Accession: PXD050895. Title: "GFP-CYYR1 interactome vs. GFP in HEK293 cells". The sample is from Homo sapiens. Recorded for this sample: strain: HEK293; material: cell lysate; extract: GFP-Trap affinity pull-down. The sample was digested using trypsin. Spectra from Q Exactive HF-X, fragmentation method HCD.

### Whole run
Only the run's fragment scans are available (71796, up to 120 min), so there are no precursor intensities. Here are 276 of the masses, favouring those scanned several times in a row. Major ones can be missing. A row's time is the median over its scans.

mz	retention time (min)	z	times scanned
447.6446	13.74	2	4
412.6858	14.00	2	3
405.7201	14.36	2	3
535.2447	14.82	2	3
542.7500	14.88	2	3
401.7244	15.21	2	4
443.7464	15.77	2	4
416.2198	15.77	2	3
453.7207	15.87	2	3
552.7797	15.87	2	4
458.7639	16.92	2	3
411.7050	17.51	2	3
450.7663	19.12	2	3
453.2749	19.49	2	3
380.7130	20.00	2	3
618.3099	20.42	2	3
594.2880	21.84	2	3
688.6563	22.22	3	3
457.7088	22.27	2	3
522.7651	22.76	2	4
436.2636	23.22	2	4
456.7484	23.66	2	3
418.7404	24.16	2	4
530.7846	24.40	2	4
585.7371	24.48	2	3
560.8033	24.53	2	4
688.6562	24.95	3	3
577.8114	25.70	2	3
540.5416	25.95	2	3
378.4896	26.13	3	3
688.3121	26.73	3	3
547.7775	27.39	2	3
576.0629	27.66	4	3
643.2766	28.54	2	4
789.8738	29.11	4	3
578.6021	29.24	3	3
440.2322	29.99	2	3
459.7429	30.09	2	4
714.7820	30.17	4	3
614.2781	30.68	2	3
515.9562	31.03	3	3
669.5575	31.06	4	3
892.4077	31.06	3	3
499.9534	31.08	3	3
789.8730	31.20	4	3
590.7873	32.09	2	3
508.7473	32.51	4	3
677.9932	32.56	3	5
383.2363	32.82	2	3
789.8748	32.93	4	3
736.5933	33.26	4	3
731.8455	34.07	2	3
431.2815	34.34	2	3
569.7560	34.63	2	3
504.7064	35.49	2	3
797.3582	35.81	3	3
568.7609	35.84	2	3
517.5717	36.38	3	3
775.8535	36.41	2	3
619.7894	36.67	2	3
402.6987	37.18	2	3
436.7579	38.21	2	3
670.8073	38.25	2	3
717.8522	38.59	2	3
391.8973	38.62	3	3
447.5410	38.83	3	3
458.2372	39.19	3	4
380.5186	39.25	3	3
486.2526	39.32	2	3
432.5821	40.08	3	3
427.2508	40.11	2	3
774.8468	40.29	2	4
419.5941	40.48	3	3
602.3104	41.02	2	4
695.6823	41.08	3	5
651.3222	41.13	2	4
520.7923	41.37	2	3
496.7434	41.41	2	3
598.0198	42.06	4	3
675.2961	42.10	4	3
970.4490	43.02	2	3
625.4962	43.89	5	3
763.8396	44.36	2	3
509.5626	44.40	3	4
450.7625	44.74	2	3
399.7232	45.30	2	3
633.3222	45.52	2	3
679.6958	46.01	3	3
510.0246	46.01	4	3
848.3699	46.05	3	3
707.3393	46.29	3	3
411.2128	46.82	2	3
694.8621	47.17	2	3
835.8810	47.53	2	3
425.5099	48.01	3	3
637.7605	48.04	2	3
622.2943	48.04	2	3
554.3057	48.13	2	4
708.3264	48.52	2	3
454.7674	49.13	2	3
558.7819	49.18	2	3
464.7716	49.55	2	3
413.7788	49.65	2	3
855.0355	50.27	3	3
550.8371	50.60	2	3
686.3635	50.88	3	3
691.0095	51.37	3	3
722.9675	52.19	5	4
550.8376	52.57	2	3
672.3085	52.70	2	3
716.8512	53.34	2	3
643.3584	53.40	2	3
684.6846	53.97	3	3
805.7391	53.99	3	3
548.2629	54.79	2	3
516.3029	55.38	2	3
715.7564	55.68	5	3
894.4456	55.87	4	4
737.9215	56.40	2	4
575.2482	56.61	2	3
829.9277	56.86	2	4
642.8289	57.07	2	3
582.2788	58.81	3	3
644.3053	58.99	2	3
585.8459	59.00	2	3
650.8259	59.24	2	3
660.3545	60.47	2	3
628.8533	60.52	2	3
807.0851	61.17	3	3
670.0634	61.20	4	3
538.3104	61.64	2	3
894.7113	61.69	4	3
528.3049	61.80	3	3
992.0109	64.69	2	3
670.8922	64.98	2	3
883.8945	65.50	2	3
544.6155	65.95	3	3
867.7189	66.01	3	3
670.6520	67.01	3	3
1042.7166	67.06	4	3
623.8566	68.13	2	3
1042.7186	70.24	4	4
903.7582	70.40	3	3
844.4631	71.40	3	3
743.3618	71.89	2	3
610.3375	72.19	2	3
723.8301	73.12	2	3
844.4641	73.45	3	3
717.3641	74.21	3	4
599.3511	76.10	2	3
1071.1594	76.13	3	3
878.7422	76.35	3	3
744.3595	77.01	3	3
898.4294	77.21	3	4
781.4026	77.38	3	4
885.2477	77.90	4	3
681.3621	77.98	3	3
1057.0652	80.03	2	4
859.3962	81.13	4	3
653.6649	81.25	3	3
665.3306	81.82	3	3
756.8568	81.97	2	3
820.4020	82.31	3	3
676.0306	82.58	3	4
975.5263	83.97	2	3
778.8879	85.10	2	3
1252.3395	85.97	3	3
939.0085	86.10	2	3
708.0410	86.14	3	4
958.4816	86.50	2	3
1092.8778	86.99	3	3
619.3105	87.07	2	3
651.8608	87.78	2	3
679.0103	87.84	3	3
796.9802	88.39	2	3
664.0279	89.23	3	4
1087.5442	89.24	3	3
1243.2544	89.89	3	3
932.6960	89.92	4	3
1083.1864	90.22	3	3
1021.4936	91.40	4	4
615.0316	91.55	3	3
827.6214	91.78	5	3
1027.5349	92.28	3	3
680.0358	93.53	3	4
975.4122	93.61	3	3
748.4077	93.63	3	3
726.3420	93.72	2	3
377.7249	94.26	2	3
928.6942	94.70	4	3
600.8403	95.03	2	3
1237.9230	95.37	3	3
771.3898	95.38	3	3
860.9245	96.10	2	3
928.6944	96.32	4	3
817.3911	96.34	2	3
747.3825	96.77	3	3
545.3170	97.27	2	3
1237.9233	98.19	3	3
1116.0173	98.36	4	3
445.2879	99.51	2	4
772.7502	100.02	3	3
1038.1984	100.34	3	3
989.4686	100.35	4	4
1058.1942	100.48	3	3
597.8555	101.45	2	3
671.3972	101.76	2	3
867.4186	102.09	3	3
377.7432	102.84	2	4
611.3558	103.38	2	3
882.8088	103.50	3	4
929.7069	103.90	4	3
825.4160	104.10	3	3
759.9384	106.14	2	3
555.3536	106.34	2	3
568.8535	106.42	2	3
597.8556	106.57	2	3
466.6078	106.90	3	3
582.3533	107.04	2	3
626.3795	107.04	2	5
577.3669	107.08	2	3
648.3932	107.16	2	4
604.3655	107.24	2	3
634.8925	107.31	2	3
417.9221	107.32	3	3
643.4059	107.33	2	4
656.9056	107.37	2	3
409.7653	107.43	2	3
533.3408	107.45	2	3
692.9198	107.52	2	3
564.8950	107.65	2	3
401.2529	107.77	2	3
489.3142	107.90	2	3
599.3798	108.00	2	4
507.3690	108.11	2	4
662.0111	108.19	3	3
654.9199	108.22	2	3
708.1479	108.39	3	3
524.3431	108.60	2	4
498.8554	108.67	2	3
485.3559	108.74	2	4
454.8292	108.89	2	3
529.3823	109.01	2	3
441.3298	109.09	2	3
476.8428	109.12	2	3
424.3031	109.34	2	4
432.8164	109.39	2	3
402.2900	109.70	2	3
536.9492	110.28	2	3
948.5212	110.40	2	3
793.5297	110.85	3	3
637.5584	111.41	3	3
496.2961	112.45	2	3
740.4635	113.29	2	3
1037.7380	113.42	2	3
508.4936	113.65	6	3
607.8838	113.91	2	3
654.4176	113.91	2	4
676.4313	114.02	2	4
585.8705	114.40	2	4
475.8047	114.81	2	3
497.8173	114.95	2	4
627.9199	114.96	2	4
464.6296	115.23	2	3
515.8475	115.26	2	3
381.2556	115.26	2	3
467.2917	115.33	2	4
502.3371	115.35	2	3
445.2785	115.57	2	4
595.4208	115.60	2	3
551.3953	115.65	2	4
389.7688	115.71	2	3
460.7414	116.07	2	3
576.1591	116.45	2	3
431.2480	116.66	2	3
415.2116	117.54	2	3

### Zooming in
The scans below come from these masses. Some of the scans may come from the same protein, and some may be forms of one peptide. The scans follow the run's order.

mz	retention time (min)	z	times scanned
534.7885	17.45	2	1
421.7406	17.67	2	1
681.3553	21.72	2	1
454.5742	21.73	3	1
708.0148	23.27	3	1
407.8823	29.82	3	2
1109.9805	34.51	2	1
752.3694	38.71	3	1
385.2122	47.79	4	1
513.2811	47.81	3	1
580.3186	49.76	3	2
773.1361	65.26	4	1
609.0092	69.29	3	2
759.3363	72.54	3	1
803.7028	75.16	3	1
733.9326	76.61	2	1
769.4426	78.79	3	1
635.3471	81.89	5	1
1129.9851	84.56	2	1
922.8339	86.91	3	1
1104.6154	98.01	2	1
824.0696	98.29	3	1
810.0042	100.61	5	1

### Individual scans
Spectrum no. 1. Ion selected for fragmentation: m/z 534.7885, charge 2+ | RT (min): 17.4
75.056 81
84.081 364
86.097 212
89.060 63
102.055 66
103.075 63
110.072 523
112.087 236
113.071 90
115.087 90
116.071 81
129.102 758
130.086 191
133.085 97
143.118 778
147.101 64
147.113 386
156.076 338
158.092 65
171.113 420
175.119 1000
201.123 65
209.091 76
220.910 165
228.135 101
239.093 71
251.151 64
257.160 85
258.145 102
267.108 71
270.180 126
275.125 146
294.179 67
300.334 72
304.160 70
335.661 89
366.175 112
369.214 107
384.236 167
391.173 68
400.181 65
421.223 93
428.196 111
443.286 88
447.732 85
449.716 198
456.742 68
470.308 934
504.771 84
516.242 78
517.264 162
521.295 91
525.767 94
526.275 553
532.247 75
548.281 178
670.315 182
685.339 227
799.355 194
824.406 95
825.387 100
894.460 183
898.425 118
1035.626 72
Peptide: VQRHPFER - high
Protein: Clustered mitochondria protein homolog (CLUH, O75153)
Peaks accounted for: 175.119: y1; 304.160: y2; 548.281: y4; 685.339: y5; 421.223: y6++; 228.135: b2; 384.236: b3; 521.295: b4; 894.460: b7; 447.732: b7++; 158.092: y1-NH3; 824.406: y6-NH3; 526.275: precursor-NH3++; 102.055: imm E; 110.072: imm H; 112.087: imm R-NH3

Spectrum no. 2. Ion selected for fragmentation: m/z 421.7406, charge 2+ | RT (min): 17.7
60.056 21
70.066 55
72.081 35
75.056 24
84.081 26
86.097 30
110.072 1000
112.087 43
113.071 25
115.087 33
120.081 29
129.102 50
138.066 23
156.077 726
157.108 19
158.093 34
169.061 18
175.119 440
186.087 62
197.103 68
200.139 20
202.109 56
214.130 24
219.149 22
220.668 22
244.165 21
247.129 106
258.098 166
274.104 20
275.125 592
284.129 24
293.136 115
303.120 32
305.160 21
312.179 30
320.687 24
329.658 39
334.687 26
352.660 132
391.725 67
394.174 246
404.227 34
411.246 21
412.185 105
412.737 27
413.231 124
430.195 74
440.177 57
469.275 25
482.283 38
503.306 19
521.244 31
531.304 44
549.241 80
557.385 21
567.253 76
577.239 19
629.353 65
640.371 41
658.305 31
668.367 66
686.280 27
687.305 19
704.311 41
Peptide: GRFAVHR - high
Protein: Small ribosomal subunit protein eS4, X isoform (RPS4X, P62701) (or a close relative)
Peaks accounted for: 175.119: y1; 312.179: y2; 411.246: y3; 482.283: y4; 629.353: y5; 214.130: b2; 531.304: b5; 668.367: b6; 334.687: b6++; 157.108: y1-H2O; 158.093: y1-NH3; 197.103: b2-NH3; 503.306: a5; 640.371: a6; 412.737: precursor-H2O++; 413.231: precursor-NH3++; 72.081: imm V; 110.072: imm H; 112.087: imm R-NH3; 120.081: imm F

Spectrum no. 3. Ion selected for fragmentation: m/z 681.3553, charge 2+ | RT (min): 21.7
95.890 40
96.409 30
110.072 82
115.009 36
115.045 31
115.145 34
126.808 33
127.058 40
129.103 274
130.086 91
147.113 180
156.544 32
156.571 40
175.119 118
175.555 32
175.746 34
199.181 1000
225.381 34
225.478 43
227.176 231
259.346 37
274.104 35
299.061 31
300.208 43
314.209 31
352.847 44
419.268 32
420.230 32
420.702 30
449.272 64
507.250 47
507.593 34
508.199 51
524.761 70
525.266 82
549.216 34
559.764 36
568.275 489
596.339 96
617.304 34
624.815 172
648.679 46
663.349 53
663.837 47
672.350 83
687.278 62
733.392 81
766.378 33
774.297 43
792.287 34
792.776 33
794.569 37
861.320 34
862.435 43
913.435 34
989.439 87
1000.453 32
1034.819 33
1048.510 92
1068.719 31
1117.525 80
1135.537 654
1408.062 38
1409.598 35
Peptide: LISGEEHFSSKK - high
Protein: DCN1-like protein 5 (DCUN1D5, Q9BTE7)
Peaks accounted for: 147.113: y1; 449.272: y4; 596.339: y5; 733.392: y6; 862.435: y7; 1048.510: y9; 524.761: y9++; 1135.537: y10; 568.275: y10++; 624.815: y11++; 227.176: b2; 314.209: b3; 766.378: b7; 913.435: b8; 129.103: y1-H2O; 130.086: y1-NH3; 1117.525: y10-H2O; 559.764: y10-NH3++; 199.181: a2; 672.350: precursor-H2O++; 274.104: int. SGE; 110.072: imm H; 525.266: y9++ iso1

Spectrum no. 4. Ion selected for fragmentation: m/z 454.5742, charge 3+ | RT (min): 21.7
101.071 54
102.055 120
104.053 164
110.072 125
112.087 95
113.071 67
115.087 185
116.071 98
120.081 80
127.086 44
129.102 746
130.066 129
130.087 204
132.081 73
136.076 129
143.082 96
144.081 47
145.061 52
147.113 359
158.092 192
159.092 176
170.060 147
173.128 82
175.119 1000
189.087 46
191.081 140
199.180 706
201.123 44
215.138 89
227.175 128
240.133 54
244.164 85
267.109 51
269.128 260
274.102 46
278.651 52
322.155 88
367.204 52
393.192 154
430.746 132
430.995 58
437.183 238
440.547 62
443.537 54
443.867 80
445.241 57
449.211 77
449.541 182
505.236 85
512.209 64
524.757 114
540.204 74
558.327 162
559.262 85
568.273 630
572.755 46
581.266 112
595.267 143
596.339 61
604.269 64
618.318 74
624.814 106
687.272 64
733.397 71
Same neutral mass as scan 3, in a different charge state and at about the same time. Recurring here: scan 3's b2, y1, y5, y6, y9++, y10++ and y11++.
Peptide: LISGEEHFSSKK - high
Protein: DCN1-like protein 5 (DCUN1D5, Q9BTE7)
Peaks accounted for: 147.113: y1; 596.339: y5; 733.397: y6; 367.204: y6++; 524.757: y9++; 568.273: y10++; 624.814: y11++; 227.175: b2; 129.102: y1-H2O; 130.087: y1-NH3; 559.262: y10-H2O++; 199.180: a2; 274.102: int. SGE; 102.055: imm E; 110.072: imm H; 120.081: imm F

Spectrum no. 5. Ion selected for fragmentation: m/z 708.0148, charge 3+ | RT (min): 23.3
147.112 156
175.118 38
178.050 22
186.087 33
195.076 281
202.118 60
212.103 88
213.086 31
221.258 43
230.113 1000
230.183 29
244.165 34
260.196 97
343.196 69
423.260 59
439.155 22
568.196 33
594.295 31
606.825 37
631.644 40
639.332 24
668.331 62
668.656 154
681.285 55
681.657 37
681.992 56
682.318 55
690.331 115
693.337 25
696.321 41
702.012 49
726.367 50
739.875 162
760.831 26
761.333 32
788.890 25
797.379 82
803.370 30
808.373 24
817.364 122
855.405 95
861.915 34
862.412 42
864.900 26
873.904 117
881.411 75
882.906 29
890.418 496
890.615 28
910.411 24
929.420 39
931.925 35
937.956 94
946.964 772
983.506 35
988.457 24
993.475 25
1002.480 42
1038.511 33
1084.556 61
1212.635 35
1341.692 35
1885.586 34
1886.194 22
Peptide: TQLGEDHEKTKESSEYLK - high
Protein: Clustered mitochondria protein homolog (CLUH, O75153)
Peaks accounted for: 147.112: y1; 260.196: y2; 423.260: y3; 639.332: y5; 726.367: y6; 855.405: y7; 983.506: y8; 1084.556: y9; 1212.635: y10; 606.825: y10++; 1341.692: y11; 739.875: y12++; 797.379: y13++; 861.915: y14++; 890.418: y15++; 946.964: y16++; 631.644: y16+++; 230.113: b2; 343.196: b3; 931.925: b16++; 988.457: b17++; 788.890: y13-NH3++; 881.411: y15-H2O++; 937.956: y16-H2O++; 1002.480: y17-NH3++; 212.103: b2-H2O; 213.086: b2-NH3; 690.331: b12-NH3++; 202.118: a2; 702.012: precursor-H2O+++; 439.155: int. GEDH; 862.412: y14++ iso1

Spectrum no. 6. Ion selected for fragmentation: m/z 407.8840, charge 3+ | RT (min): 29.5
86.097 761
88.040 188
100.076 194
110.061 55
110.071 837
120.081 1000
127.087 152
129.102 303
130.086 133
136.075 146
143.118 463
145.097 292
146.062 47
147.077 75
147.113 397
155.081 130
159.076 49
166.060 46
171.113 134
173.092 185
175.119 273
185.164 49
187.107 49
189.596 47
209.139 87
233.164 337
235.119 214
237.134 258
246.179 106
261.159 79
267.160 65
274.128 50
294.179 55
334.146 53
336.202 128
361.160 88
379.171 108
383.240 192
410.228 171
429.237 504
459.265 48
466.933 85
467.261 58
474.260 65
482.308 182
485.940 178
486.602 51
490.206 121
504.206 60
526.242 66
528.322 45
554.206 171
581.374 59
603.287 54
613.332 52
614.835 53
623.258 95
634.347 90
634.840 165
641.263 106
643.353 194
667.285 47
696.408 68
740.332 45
Peptide: HPGSFDVVHVK - high
Protein: Small ribosomal subunit protein eS4, X isoform (RPS4X, P62701) (or a close relative)
Peaks accounted for: 147.113: y1; 246.179: y2; 383.240: y3; 482.308: y4; 581.374: y5; 696.408: y6; 235.119: b2; 379.171: b4; 526.242: b5; 641.263: b6; 740.332: b7; 129.102: y1-H2O; 130.086: y1-NH3; 274.128: b3-H2O; 361.160: b4-H2O; 623.258: b6-H2O; 336.202: int. VVH; 504.206: int. PGSFD; 88.040: imm D; 110.071: imm H; 120.081: imm F

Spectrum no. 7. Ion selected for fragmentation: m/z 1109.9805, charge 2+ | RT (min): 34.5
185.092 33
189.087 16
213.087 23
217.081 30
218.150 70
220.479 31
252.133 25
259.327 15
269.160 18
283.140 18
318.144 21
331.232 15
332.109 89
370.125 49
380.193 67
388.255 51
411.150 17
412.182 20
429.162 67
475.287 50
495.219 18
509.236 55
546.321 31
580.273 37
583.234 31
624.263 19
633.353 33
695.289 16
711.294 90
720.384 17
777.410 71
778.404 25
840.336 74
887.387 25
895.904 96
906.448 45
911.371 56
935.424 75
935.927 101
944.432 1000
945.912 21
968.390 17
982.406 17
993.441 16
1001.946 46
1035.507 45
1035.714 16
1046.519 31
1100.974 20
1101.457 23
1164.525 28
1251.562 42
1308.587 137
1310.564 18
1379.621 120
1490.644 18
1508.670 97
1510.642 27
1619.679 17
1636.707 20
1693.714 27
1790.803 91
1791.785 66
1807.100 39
Peptide: SEDPPGQEAGSEEEGSSASGLAK - high
Protein: Clustered mitochondria protein homolog (CLUH, O75153)
Peaks accounted for: 218.150: y2; 331.232: y3; 388.255: y4; 475.287: y5; 546.321: y6; 633.353: y7; 720.384: y8; 777.410: y9; 906.448: y10; 1035.507: y11; 1164.525: y12; 1251.562: y13; 1308.587: y14; 1379.621: y15; 1508.670: y16; 1636.707: y17; 1790.803: y19; 895.904: y19++; 944.432: y20++; 1001.946: y21++; 217.081: b2; 332.109: b3; 429.162: b4; 583.234: b6; 711.294: b7; 840.336: b8; 911.371: b9; 968.390: b10; 509.236: y11-H2O++; 1490.644: y16-H2O; 1619.679: y17-NH3; 887.387: y19-NH3++; 935.424: y20-H2O++; 935.927: y20-NH3++; 993.441: y21-NH3++; 411.150: b4-H2O; 189.087: a2; 1100.974: precursor-H2O++; 1101.457: precursor-NH3++; 185.092: int. DP-CO; 213.087: int. DP; 252.133: int. PPG; 283.140: int. PGQ; 380.193: int. PPGQ; 412.182: int. PGQE; 580.273: int. PPGQEA

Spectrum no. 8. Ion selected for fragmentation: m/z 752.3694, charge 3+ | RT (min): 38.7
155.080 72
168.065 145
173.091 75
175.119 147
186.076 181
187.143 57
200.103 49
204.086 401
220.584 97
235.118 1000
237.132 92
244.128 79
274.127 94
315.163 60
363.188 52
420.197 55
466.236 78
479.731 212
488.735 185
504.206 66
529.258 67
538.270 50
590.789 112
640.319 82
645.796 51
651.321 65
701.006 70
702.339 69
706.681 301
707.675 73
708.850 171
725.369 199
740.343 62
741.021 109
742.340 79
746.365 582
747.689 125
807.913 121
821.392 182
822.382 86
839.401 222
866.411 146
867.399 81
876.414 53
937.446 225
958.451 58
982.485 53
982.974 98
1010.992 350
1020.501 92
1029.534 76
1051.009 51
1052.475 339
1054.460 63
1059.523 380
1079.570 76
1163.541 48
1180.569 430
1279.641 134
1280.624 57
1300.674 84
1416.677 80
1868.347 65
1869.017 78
Relative to scan 6, this peptide measures about 1033.46 Da heavier. Recurring here: scan 6's b2 and b7. Moved by the same mass: that scan's y1 to 1180.569 (y11 here), y2 to 1279.641 (y12 here).
Peptide: HPGSFDVVHVKDANGNSFATR - high
Protein: Small ribosomal subunit protein eS4, X isoform (RPS4X, P62701) (or a close relative)
Peaks accounted for: 175.119: y1; 866.411: y8; 937.446: y9; 1052.475: y10; 1180.569: y11; 590.789: y11++; 1279.641: y12; 640.319: y12++; 708.850: y13++; 807.913: y15++; 982.485: y18++; 1010.992: y19++; 1059.523: y20++; 706.681: y20+++; 235.118: b2; 740.343: b7; 839.401: b8; 488.735: b9++; 538.270: b10++; 1163.541: y11-NH3; 1051.009: y20-NH3++; 274.127: b3-H2O; 821.392: b8-H2O; 958.451: b9-H2O; 479.731: b9-H2O++; 529.258: b10-H2O++; 651.321: b12-NH3++; 746.365: precursor-H2O+++; 155.080: int. PG; 173.091: int. AT; 237.132: int. VH; 244.128: int. KD; 504.206: int. PGSFD

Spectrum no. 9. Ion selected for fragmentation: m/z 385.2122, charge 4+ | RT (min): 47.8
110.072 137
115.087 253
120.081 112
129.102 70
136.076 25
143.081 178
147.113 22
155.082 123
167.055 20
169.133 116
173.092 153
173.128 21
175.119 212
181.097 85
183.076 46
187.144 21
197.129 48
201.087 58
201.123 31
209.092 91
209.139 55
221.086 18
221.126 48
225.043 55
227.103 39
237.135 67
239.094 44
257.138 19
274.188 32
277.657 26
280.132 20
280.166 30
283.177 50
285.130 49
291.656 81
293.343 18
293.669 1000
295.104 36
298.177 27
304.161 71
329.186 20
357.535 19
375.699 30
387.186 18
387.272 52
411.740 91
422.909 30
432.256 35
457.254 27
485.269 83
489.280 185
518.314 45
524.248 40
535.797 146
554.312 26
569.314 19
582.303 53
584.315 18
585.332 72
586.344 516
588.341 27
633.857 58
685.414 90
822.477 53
Peptide: AAEPVTFHVPWKR - high
Protein: Uncharacterized protein C9orf40 (C9orf40, Q8IXQ3)
Peaks accounted for: 175.119: y1; 586.344: y4; 685.414: y5; 822.477: y6; 411.740: y6++; 485.269: y7++; 535.797: y8++; 357.535: y8+++; 585.332: y9++; 633.857: y10++; 422.909: y10+++; 143.081: b2; 569.314: y4-NH3; 115.087: a2; 280.166: int. PVT-H2O; 298.177: int. PVT; 582.303: int. PVTFH; 110.072: imm H; 120.081: imm F

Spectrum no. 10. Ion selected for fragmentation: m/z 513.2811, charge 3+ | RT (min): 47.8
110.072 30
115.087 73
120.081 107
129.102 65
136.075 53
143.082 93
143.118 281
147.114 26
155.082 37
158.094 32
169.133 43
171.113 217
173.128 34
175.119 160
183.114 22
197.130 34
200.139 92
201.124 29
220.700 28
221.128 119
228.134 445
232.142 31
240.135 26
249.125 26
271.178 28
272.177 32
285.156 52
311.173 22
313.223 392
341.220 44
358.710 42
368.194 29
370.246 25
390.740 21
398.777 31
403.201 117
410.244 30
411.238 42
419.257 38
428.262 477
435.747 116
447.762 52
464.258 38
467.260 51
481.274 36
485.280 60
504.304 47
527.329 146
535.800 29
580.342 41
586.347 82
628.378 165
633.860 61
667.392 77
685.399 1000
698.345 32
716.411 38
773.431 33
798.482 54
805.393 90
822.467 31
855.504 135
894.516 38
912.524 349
Same neutral mass as scan 9, in a different charge state and at about the same time. Shared peaks include that scan's b2, y1, y4, y6, y7++, y8++ and y10++.
Peptide: AAEPVTFHVPWKR - fairly high
Protein: Uncharacterized protein C9orf40 (C9orf40, Q8IXQ3)
Peaks accounted for: 175.119: y1; 586.347: y4; 822.467: y6; 485.280: y7++; 535.800: y8++; 633.860: y10++; 143.082: b2; 158.094: y1-NH3; 698.345: b7-H2O; 115.087: a2; 110.072: imm H; 120.081: imm F

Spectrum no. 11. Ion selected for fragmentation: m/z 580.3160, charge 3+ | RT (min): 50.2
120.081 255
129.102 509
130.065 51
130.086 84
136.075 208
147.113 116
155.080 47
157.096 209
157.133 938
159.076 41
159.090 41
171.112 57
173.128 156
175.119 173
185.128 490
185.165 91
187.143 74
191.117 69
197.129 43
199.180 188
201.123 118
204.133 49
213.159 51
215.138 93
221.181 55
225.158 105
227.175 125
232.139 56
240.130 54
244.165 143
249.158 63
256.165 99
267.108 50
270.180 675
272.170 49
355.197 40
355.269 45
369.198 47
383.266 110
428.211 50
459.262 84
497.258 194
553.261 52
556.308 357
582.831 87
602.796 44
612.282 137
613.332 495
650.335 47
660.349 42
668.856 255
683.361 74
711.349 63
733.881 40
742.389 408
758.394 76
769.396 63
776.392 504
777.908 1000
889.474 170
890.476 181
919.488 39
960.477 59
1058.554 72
Peptide: ALAFGDRIALVDQHGR - high
Protein: Malonate--CoA ligase ACSF3, mitochondrial (ACSF3, Q4G176)
Peaks accounted for: 175.119: y1; 232.139: y2; 369.198: y3; 497.258: y4; 612.282: y5; 711.349: y6; 582.831: y10++; 668.856: y12++; 742.389: y13++; 777.908: y14++; 185.128: b2; 256.165: b3; 660.349: y12-NH3++; 733.881: y13-NH3++; 769.396: y14-NH3++; 613.332: b12-NH3++; 157.133: a2; 185.165: int. LV-CO; 213.159: int. LV; 120.081: imm F

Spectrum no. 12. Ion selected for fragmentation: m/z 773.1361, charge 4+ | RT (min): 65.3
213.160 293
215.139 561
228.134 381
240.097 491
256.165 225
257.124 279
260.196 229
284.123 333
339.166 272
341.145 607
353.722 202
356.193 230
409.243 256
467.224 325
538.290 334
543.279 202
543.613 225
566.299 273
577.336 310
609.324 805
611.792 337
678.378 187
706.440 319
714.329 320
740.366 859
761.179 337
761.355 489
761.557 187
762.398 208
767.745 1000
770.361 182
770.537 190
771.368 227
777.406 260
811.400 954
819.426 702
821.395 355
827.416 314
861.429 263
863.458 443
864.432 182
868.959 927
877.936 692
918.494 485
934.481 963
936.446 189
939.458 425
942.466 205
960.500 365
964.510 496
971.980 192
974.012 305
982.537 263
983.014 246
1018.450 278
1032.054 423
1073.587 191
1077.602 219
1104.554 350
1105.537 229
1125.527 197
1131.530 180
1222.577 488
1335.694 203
Peptide: TLTSQDDKPLNYGHALLPGEGAAMAEYVK - fairly high
Protein: NF-kappa-B-activating protein (NKAP, Q8N5F7)
Peaks accounted for: 409.243: y3; 538.290: y4; 609.324: y5; 740.366: y6; 811.400: y7; 939.458: y9; 1125.527: y11; 1222.577: y12; 611.792: y12++; 215.139: b2; 821.395: b15++; 877.936: b16++; 934.481: b17++; 983.014: b18++; 1104.554: b21++; 864.432: y8-H2O; 974.012: b18-H2O++; 284.123: int. PGE; 341.145: int. PGEG
Probably co-isolated: QQVQVVGLQEHLVNSADDVIK/3 at m/z 773.75, with 257.124: b2; 260.196: y2; 356.193: b3; 861.429: y8; 960.500: y9; 1073.587: y10

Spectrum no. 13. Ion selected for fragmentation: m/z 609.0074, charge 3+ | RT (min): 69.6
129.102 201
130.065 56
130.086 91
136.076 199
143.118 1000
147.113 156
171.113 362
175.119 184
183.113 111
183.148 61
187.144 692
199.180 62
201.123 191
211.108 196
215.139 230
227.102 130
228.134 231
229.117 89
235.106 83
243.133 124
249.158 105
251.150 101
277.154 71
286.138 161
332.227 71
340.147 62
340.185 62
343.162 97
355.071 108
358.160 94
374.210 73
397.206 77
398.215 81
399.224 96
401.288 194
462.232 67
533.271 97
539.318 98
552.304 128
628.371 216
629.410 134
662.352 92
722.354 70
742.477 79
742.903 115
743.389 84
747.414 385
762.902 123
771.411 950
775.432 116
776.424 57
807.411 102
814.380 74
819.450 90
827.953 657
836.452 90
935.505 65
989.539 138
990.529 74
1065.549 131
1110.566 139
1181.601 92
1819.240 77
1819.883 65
Peptide: GIIGNDGRHYILDLLR - high
Protein: Clustered mitochondria protein homolog (CLUH, O75153)
Peaks accounted for: 175.119: y1; 401.288: y3; 742.477: y6; 628.371: y10++; 742.903: y12++; 771.411: y13++; 827.953: y14++; 552.304: y14+++; 171.113: b2; 762.902: y13-NH3++; 819.450: y14-NH3++; 533.271: b10-H2O++; 143.118: a2; 201.123: int. LD-CO; 229.117: int. LD; 249.158: int. YI-CO; 277.154: int. YI; 136.076: imm Y

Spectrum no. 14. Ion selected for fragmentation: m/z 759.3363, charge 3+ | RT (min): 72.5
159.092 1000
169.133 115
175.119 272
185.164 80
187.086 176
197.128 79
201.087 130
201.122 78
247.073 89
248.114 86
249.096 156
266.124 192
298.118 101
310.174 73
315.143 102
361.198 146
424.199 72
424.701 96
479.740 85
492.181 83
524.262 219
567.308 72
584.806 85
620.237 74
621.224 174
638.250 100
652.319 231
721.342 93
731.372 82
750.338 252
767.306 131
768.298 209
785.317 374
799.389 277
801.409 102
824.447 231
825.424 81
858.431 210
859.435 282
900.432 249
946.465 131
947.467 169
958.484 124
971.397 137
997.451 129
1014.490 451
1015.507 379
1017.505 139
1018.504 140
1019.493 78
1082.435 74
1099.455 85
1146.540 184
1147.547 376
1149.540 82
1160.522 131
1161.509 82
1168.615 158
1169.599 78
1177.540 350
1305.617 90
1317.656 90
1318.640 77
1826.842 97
Peptide: QHNEEFWQYNTFQYWR - high
Protein: Uncharacterized protein C9orf40 (C9orf40, Q8IXQ3)
Peaks accounted for: 175.119: y1; 361.198: y2; 524.262: y3; 652.319: y4; 799.389: y5; 900.432: y6; 1014.490: y7; 1177.540: y8; 1305.617: y9; 266.124: b2; 638.250: b5; 785.317: b6; 971.397: b7; 1099.455: b8; 997.451: y7-NH3; 1160.522: y8-NH3; 248.114: b2-H2O; 249.096: b2-NH3; 492.181: b4-NH3; 620.237: b5-H2O; 621.224: b5-NH3; 767.306: b6-H2O; 768.298: b6-NH3; 1082.435: b8-NH3; 315.143: int. WQ; 159.092: imm W

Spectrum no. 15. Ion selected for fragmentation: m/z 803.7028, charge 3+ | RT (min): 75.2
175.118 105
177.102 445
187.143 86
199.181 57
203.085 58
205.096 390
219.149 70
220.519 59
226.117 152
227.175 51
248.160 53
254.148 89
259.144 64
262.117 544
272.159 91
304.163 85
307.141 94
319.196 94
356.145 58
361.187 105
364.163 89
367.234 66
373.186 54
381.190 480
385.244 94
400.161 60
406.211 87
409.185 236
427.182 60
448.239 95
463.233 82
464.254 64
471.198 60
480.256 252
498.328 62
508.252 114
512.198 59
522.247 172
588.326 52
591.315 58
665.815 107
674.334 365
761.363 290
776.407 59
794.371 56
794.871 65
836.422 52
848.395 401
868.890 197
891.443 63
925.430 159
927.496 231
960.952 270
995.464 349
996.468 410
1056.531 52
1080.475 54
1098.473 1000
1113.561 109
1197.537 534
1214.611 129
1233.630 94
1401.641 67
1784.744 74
Peptide: SGSWAAIYQDIRHEASDFPCR - fairly high
Protein: Tyrosine-protein phosphatase non-receptor type 1 (PTPN1, P18031)
Peaks accounted for: 175.118: y1; 522.247: y4; 665.815: y11++; 868.890: y14++; 925.430: y15++; 960.952: y16++; 996.468: y17++; 400.161: b4-H2O; 471.198: b5-H2O
Probably co-isolated: GFGFVCFSSPEEATK/2 at m/z 803.36, with 205.096: b2; 248.160: y2; 262.117: b3; 319.196: y3; 409.185: b4; 448.239: y4; 508.252: b5; 674.334: y6; 761.363: y7; 848.395: y8; 995.464: y9; 1098.473: y10; 1197.537: y11

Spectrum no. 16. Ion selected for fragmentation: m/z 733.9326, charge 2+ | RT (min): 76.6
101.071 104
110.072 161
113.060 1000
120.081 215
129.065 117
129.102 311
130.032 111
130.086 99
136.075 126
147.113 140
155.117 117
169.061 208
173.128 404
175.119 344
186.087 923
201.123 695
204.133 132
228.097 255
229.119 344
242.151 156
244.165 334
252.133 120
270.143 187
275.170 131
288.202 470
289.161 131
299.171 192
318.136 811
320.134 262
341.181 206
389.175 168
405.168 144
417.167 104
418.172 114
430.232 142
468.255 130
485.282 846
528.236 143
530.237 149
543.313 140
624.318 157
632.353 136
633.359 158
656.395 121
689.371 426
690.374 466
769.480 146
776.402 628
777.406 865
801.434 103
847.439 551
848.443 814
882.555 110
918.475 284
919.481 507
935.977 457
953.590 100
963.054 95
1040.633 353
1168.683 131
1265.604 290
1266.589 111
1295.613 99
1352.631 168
Peptide: GQLQSALLILGEPK - high
Protein: E3 ubiquitin-protein ligase E3D (UBE3D, Q7Z6J8)
Peaks accounted for: 147.113: y1; 244.165: y2; 430.232: y4; 543.313: y5; 656.395: y6; 769.480: y7; 882.555: y8; 1040.633: y10; 1168.683: y11; 186.087: b2; 299.171: b3; 129.102: y1-H2O; 130.086: y1-NH3; 169.061: b2-NH3; 101.071: imm Q

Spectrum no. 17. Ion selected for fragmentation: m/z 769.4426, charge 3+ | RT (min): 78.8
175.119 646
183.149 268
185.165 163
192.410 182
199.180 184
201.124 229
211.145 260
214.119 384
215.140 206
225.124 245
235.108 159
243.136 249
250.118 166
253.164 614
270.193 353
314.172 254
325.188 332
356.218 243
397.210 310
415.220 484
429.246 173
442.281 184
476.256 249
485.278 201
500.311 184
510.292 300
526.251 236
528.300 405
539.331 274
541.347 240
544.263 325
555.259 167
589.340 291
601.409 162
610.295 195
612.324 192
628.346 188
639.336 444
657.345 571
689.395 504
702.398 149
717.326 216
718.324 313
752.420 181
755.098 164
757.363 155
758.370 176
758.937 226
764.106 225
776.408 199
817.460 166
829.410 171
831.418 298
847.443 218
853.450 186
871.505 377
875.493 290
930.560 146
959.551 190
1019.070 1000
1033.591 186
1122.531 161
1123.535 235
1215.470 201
Peptide: LRPSPERDALIQLSEIVLTR - fairly high
Protein: All trans-polyprenyl-diphosphate synthase PDSS1 (PDSS1, Q5T2R2)
Peaks accounted for: 175.119: y1; 601.409: y5; 930.560: y8; 1019.070: y18++; 270.193: b2; 476.256: b8++; 853.450: b15++; 959.551: b17++; 253.164: b2-NH3

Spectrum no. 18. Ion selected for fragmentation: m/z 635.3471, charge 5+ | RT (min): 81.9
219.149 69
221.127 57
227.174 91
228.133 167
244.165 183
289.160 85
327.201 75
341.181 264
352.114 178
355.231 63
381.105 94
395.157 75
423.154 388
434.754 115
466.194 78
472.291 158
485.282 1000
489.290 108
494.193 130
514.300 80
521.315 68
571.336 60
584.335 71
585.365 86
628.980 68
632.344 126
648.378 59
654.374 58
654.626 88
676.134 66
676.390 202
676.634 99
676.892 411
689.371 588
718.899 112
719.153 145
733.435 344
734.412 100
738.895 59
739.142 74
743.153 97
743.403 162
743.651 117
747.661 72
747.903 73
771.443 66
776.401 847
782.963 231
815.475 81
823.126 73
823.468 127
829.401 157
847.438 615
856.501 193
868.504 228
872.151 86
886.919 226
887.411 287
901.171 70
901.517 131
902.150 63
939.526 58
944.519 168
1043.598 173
Peptide: DANGNSFATRLSNIFVIGKGNKPWISLPR - fairly high
Protein: Small ribosomal subunit protein eS4, X isoform (RPS4X, P62701)
Peaks accounted for: 472.291: y4; 585.365: y5; 771.443: y6; 868.504: y7; 434.754: y7++; 584.335: y10++; 648.378: y11++; 676.892: y12++; 733.435: y13++; 489.290: y13+++; 782.963: y14++; 856.501: y15++; 571.336: y15+++; 901.171: y24+++; 228.133: y4-NH3++

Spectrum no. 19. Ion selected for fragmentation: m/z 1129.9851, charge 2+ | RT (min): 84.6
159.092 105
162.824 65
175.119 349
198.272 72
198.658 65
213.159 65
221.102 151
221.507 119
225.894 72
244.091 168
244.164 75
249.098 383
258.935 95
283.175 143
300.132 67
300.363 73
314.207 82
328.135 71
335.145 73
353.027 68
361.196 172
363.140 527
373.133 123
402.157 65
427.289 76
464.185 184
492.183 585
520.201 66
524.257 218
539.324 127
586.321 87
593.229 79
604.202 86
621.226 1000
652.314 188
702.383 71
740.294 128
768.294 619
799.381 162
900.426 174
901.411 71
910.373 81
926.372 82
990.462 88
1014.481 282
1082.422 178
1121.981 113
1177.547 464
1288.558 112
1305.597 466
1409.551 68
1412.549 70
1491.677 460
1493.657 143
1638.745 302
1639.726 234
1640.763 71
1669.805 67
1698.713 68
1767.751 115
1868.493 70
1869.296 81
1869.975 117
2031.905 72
Against scan 14, the neutral mass is about 17.03 Da lighter. Shared peaks include scan 14's y2, y3, y4, y5, y6, y7, y8 and y9. Shifted by that mass: that scan's b2 to 249.098, b5 to 621.226, b6 to 768.294, b8 to 1082.422.
Peptide: (-17.03)-QHNEEFWQYNTFQYWR - high
Protein: Uncharacterized protein C9orf40 (C9orf40, Q8IXQ3)
Peaks accounted for: 175.119: y1; 361.196: y2; 524.257: y3; 652.314: y4; 799.381: y5; 900.426: y6; 1014.481: y7; 1177.547: y8; 1305.597: y9; 1491.677: y10; 1638.745: y11; 249.098: b2; 363.140: b3; 492.183: b4; 621.226: b5; 768.294: b6; 1082.422: b8; 1288.558: y9-NH3; 604.202: b5-NH3; 221.102: a2; 335.145: a3; 464.185: a4; 593.229: a5; 740.294: a6; 244.091: int. NE; 373.133: int. NEE; 520.201: int. NEEF; 159.092: imm W

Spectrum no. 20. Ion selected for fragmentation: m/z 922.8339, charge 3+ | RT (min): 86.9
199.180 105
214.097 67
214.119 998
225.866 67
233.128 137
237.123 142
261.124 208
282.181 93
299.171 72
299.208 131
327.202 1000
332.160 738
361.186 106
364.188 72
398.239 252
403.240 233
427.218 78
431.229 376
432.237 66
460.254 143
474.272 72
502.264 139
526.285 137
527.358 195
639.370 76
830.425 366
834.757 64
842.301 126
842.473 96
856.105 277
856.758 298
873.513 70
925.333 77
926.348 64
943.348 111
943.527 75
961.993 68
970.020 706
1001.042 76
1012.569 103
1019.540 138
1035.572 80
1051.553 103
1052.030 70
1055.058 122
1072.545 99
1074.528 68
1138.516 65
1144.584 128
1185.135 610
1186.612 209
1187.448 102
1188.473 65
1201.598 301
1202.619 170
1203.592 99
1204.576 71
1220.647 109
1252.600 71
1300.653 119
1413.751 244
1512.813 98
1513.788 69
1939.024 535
Peptide: NVLAPYAVPSELVLVEEIPRNQMGK - high
Protein: Malonate--CoA ligase ACSF3, mitochondrial (ACSF3, Q4G176)
Peaks accounted for: 830.425: y7; 943.527: y8; 1072.545: y9; 1201.598: y10; 1300.653: y11; 1413.751: y12; 1512.813: y13; 1939.024: y17; 970.020: y17++; 1019.540: y18++; 1055.058: y19++; 1185.135: y21++; 1220.647: y22++; 214.119: b2; 327.202: b3; 398.239: b4; 299.208: a3; 233.128: int. PY-CO; 261.124: int. PY; 282.181: int. LAP; 332.160: int. APY; 427.218: int. PSEL; 431.229: int. PYAV; 526.285: int. PSELV; 639.370: int. PSELVL

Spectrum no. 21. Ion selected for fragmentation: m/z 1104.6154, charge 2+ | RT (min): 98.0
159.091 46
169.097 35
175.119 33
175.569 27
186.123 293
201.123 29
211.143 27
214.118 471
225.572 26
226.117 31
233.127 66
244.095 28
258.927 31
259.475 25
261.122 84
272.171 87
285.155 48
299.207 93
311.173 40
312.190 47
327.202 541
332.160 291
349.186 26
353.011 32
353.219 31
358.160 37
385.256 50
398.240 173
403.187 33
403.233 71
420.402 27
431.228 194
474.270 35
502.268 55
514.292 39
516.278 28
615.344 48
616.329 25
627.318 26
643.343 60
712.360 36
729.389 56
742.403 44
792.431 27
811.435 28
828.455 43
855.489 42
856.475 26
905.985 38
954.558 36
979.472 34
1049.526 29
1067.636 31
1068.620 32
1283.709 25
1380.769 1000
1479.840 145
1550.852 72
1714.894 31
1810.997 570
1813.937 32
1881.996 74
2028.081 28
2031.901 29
Against scan 20, this peptide measures about 558.26 Da lighter. Recurring here: scan 20's b2, b3 and b4. Moved by the same mass: that scan's y8 to 385.256 (y3 here), y9 to 514.292 (y4 here), y10 to 643.343 (y5 here), y11 to 742.403 (y6 here), y12 to 855.489 (y7 here).
Peptide: NVLAPYAVPSELVLVEEIPR - high
Protein: Malonate--CoA ligase ACSF3, mitochondrial (ACSF3, Q4G176)
Peaks accounted for: 175.119: y1; 272.171: y2; 385.256: y3; 514.292: y4; 643.343: y5; 742.403: y6; 855.489: y7; 954.558: y8; 1067.636: y9; 1283.709: y11; 1380.769: y12; 1479.840: y13; 1550.852: y14; 1810.997: y16; 905.985: y16++; 1881.996: y17; 214.118: b2; 327.202: b3; 398.240: b4; 729.389: b7; 828.455: b8; 712.360: b7-NH3; 811.435: b8-NH3; 186.123: a2; 299.207: a3; 169.097: int. AP; 211.143: int. IP; 233.127: int. PY-CO; 261.122: int. PY; 332.160: int. APY; 358.160: int. VEE; 431.228: int. PYAV

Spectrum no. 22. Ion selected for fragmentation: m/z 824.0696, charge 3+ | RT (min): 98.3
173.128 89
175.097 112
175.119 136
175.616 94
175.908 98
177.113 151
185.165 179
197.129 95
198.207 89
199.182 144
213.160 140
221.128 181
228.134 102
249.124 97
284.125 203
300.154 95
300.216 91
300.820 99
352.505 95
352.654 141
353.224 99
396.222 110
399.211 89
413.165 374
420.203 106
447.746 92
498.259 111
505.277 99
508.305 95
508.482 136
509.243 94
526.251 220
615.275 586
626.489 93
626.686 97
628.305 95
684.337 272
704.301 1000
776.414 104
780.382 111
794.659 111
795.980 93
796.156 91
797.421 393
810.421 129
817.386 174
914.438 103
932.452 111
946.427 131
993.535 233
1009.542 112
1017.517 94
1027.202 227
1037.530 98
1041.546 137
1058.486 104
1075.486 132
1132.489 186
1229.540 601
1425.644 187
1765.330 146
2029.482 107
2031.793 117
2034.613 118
Peptide: TFPPDLNFLPVPGEELPEECAR - fairly high
Protein: Clustered mitochondria protein homolog (CLUH, O75153)
Peaks accounted for: 175.119: y1; 704.301: y6; 352.654: y6++; 817.386: y7; 946.427: y8; 1132.489: y10; 1229.540: y11; 615.275: y11++; 1425.644: y13; 249.124: b2; 932.452: b8; 914.438: b8-H2O; 221.128: a2; 284.125: int. PGE; 413.165: int. PGEE; 526.251: int. PGEEL; 684.337: int. PPDLNF

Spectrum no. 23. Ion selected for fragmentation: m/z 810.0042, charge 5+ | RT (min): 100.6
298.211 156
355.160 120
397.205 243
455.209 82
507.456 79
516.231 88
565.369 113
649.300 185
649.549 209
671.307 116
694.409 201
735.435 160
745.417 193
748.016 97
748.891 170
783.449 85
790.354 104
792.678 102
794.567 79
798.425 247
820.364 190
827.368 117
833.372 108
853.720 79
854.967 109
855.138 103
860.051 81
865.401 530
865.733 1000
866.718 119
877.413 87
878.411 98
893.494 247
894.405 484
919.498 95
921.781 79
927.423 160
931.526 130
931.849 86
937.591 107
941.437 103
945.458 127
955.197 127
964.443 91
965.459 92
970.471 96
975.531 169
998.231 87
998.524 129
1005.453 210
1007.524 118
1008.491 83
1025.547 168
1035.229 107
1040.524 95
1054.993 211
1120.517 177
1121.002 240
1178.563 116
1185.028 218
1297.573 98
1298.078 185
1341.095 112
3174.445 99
Peptide: ILAPGIEPFSLQVSPQEMVQEIHQVLMDREDTCHR - fairly high
Protein: Clustered mitochondria protein homolog (CLUH, O75153)
Peaks accounted for: 516.231: y4; 820.364: y13++; 941.437: y15++; 1005.453: y16++; 1054.993: y17++; 1120.517: y18++; 1185.028: y19++; 790.354: y19+++; 1297.573: y21++; 865.401: y21+++; 1341.095: y22++; 894.405: y22+++; 927.423: y23+++; 298.211: b3; 565.369: b6; 694.409: b7; 1025.547: b10; 355.160: int. PQE; 397.205: int. PGIE; 865.733: y21+++ iso1; 1298.078: y21++ iso1

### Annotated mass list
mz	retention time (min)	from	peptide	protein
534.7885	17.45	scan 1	VQRHPFER	CLUH
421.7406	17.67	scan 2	GRFAVHR	RPS4X (or a close relative)
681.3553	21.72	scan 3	LISGEEHFSSKK	DCUN1D5
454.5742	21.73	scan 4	LISGEEHFSSKK	DCUN1D5
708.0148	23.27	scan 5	TQLGEDHEKTKESSEYLK	CLUH
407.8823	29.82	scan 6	HPGSFDVVHVK	RPS4X (or a close relative)
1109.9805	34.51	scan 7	SEDPPGQEAGSEEEGSSASGLAK	CLUH
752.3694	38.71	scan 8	HPGSFDVVHVKDANGNSFATR	RPS4X (or a close relative)
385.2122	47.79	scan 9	AAEPVTFHVPWKR	C9orf40
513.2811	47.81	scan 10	AAEPVTFHVPWKR	C9orf40
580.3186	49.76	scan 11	ALAFGDRIALVDQHGR	ACSF3
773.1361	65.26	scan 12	TLTSQDDKPLNYGHALLPGEGAAMAEYVK	NKAP
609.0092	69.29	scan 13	GIIGNDGRHYILDLLR	CLUH
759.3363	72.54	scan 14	QHNEEFWQYNTFQYWR	C9orf40
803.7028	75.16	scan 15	SGSWAAIYQDIRHEASDFPCR	PTPN1
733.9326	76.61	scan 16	GQLQSALLILGEPK	UBE3D
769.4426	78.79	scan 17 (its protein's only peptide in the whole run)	LRPSPERDALIQLSEIVLTR	PDSS1 (rests on one peptide)
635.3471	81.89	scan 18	DANGNSFATRLSNIFVIGKGNKPWISLPR	RPS4X
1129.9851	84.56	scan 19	(-17.03)-QHNEEFWQYNTFQYWR	C9orf40
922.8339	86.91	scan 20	NVLAPYAVPSELVLVEEIPRNQMGK	ACSF3
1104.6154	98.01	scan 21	NVLAPYAVPSELVLVEEIPR	ACSF3
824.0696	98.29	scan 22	TFPPDLNFLPVPGEELPEECAR	CLUH
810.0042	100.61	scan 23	ILAPGIEPFSLQVSPQEMVQEIHQVLMDREDTCHR	CLUH

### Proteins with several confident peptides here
- Scans 1, 5, 7, 13, 22 and 23: 6 peptides of Clustered mitochondria protein homolog (CLUH, O75153). These scans cover residues 52-86, 305-312, 553-590, 654-676 and 1178-1195 of its 1309 residues.
- Scans 2, 6, 8 and 18: 4 peptides of Small ribosomal subunit protein eS4, X isoform (RPS4X, P62701). These scans cover residues 107-113 and 201-240 of its 263 residues. 3 of the peptides could also come from a close relative.
- Scans 9, 10, 14 and 19: 2 peptides of Uncharacterized protein C9orf40 (C9orf40, Q8IXQ3). These scans cover residues 6-18 and 142-157 of its 194 residues.
- Scans 11, 20 and 21: 3 peptides of Malonate--CoA ligase ACSF3, mitochondrial (ACSF3, Q4G176). These scans cover residues 50-65 and 539-563 of its 576 residues.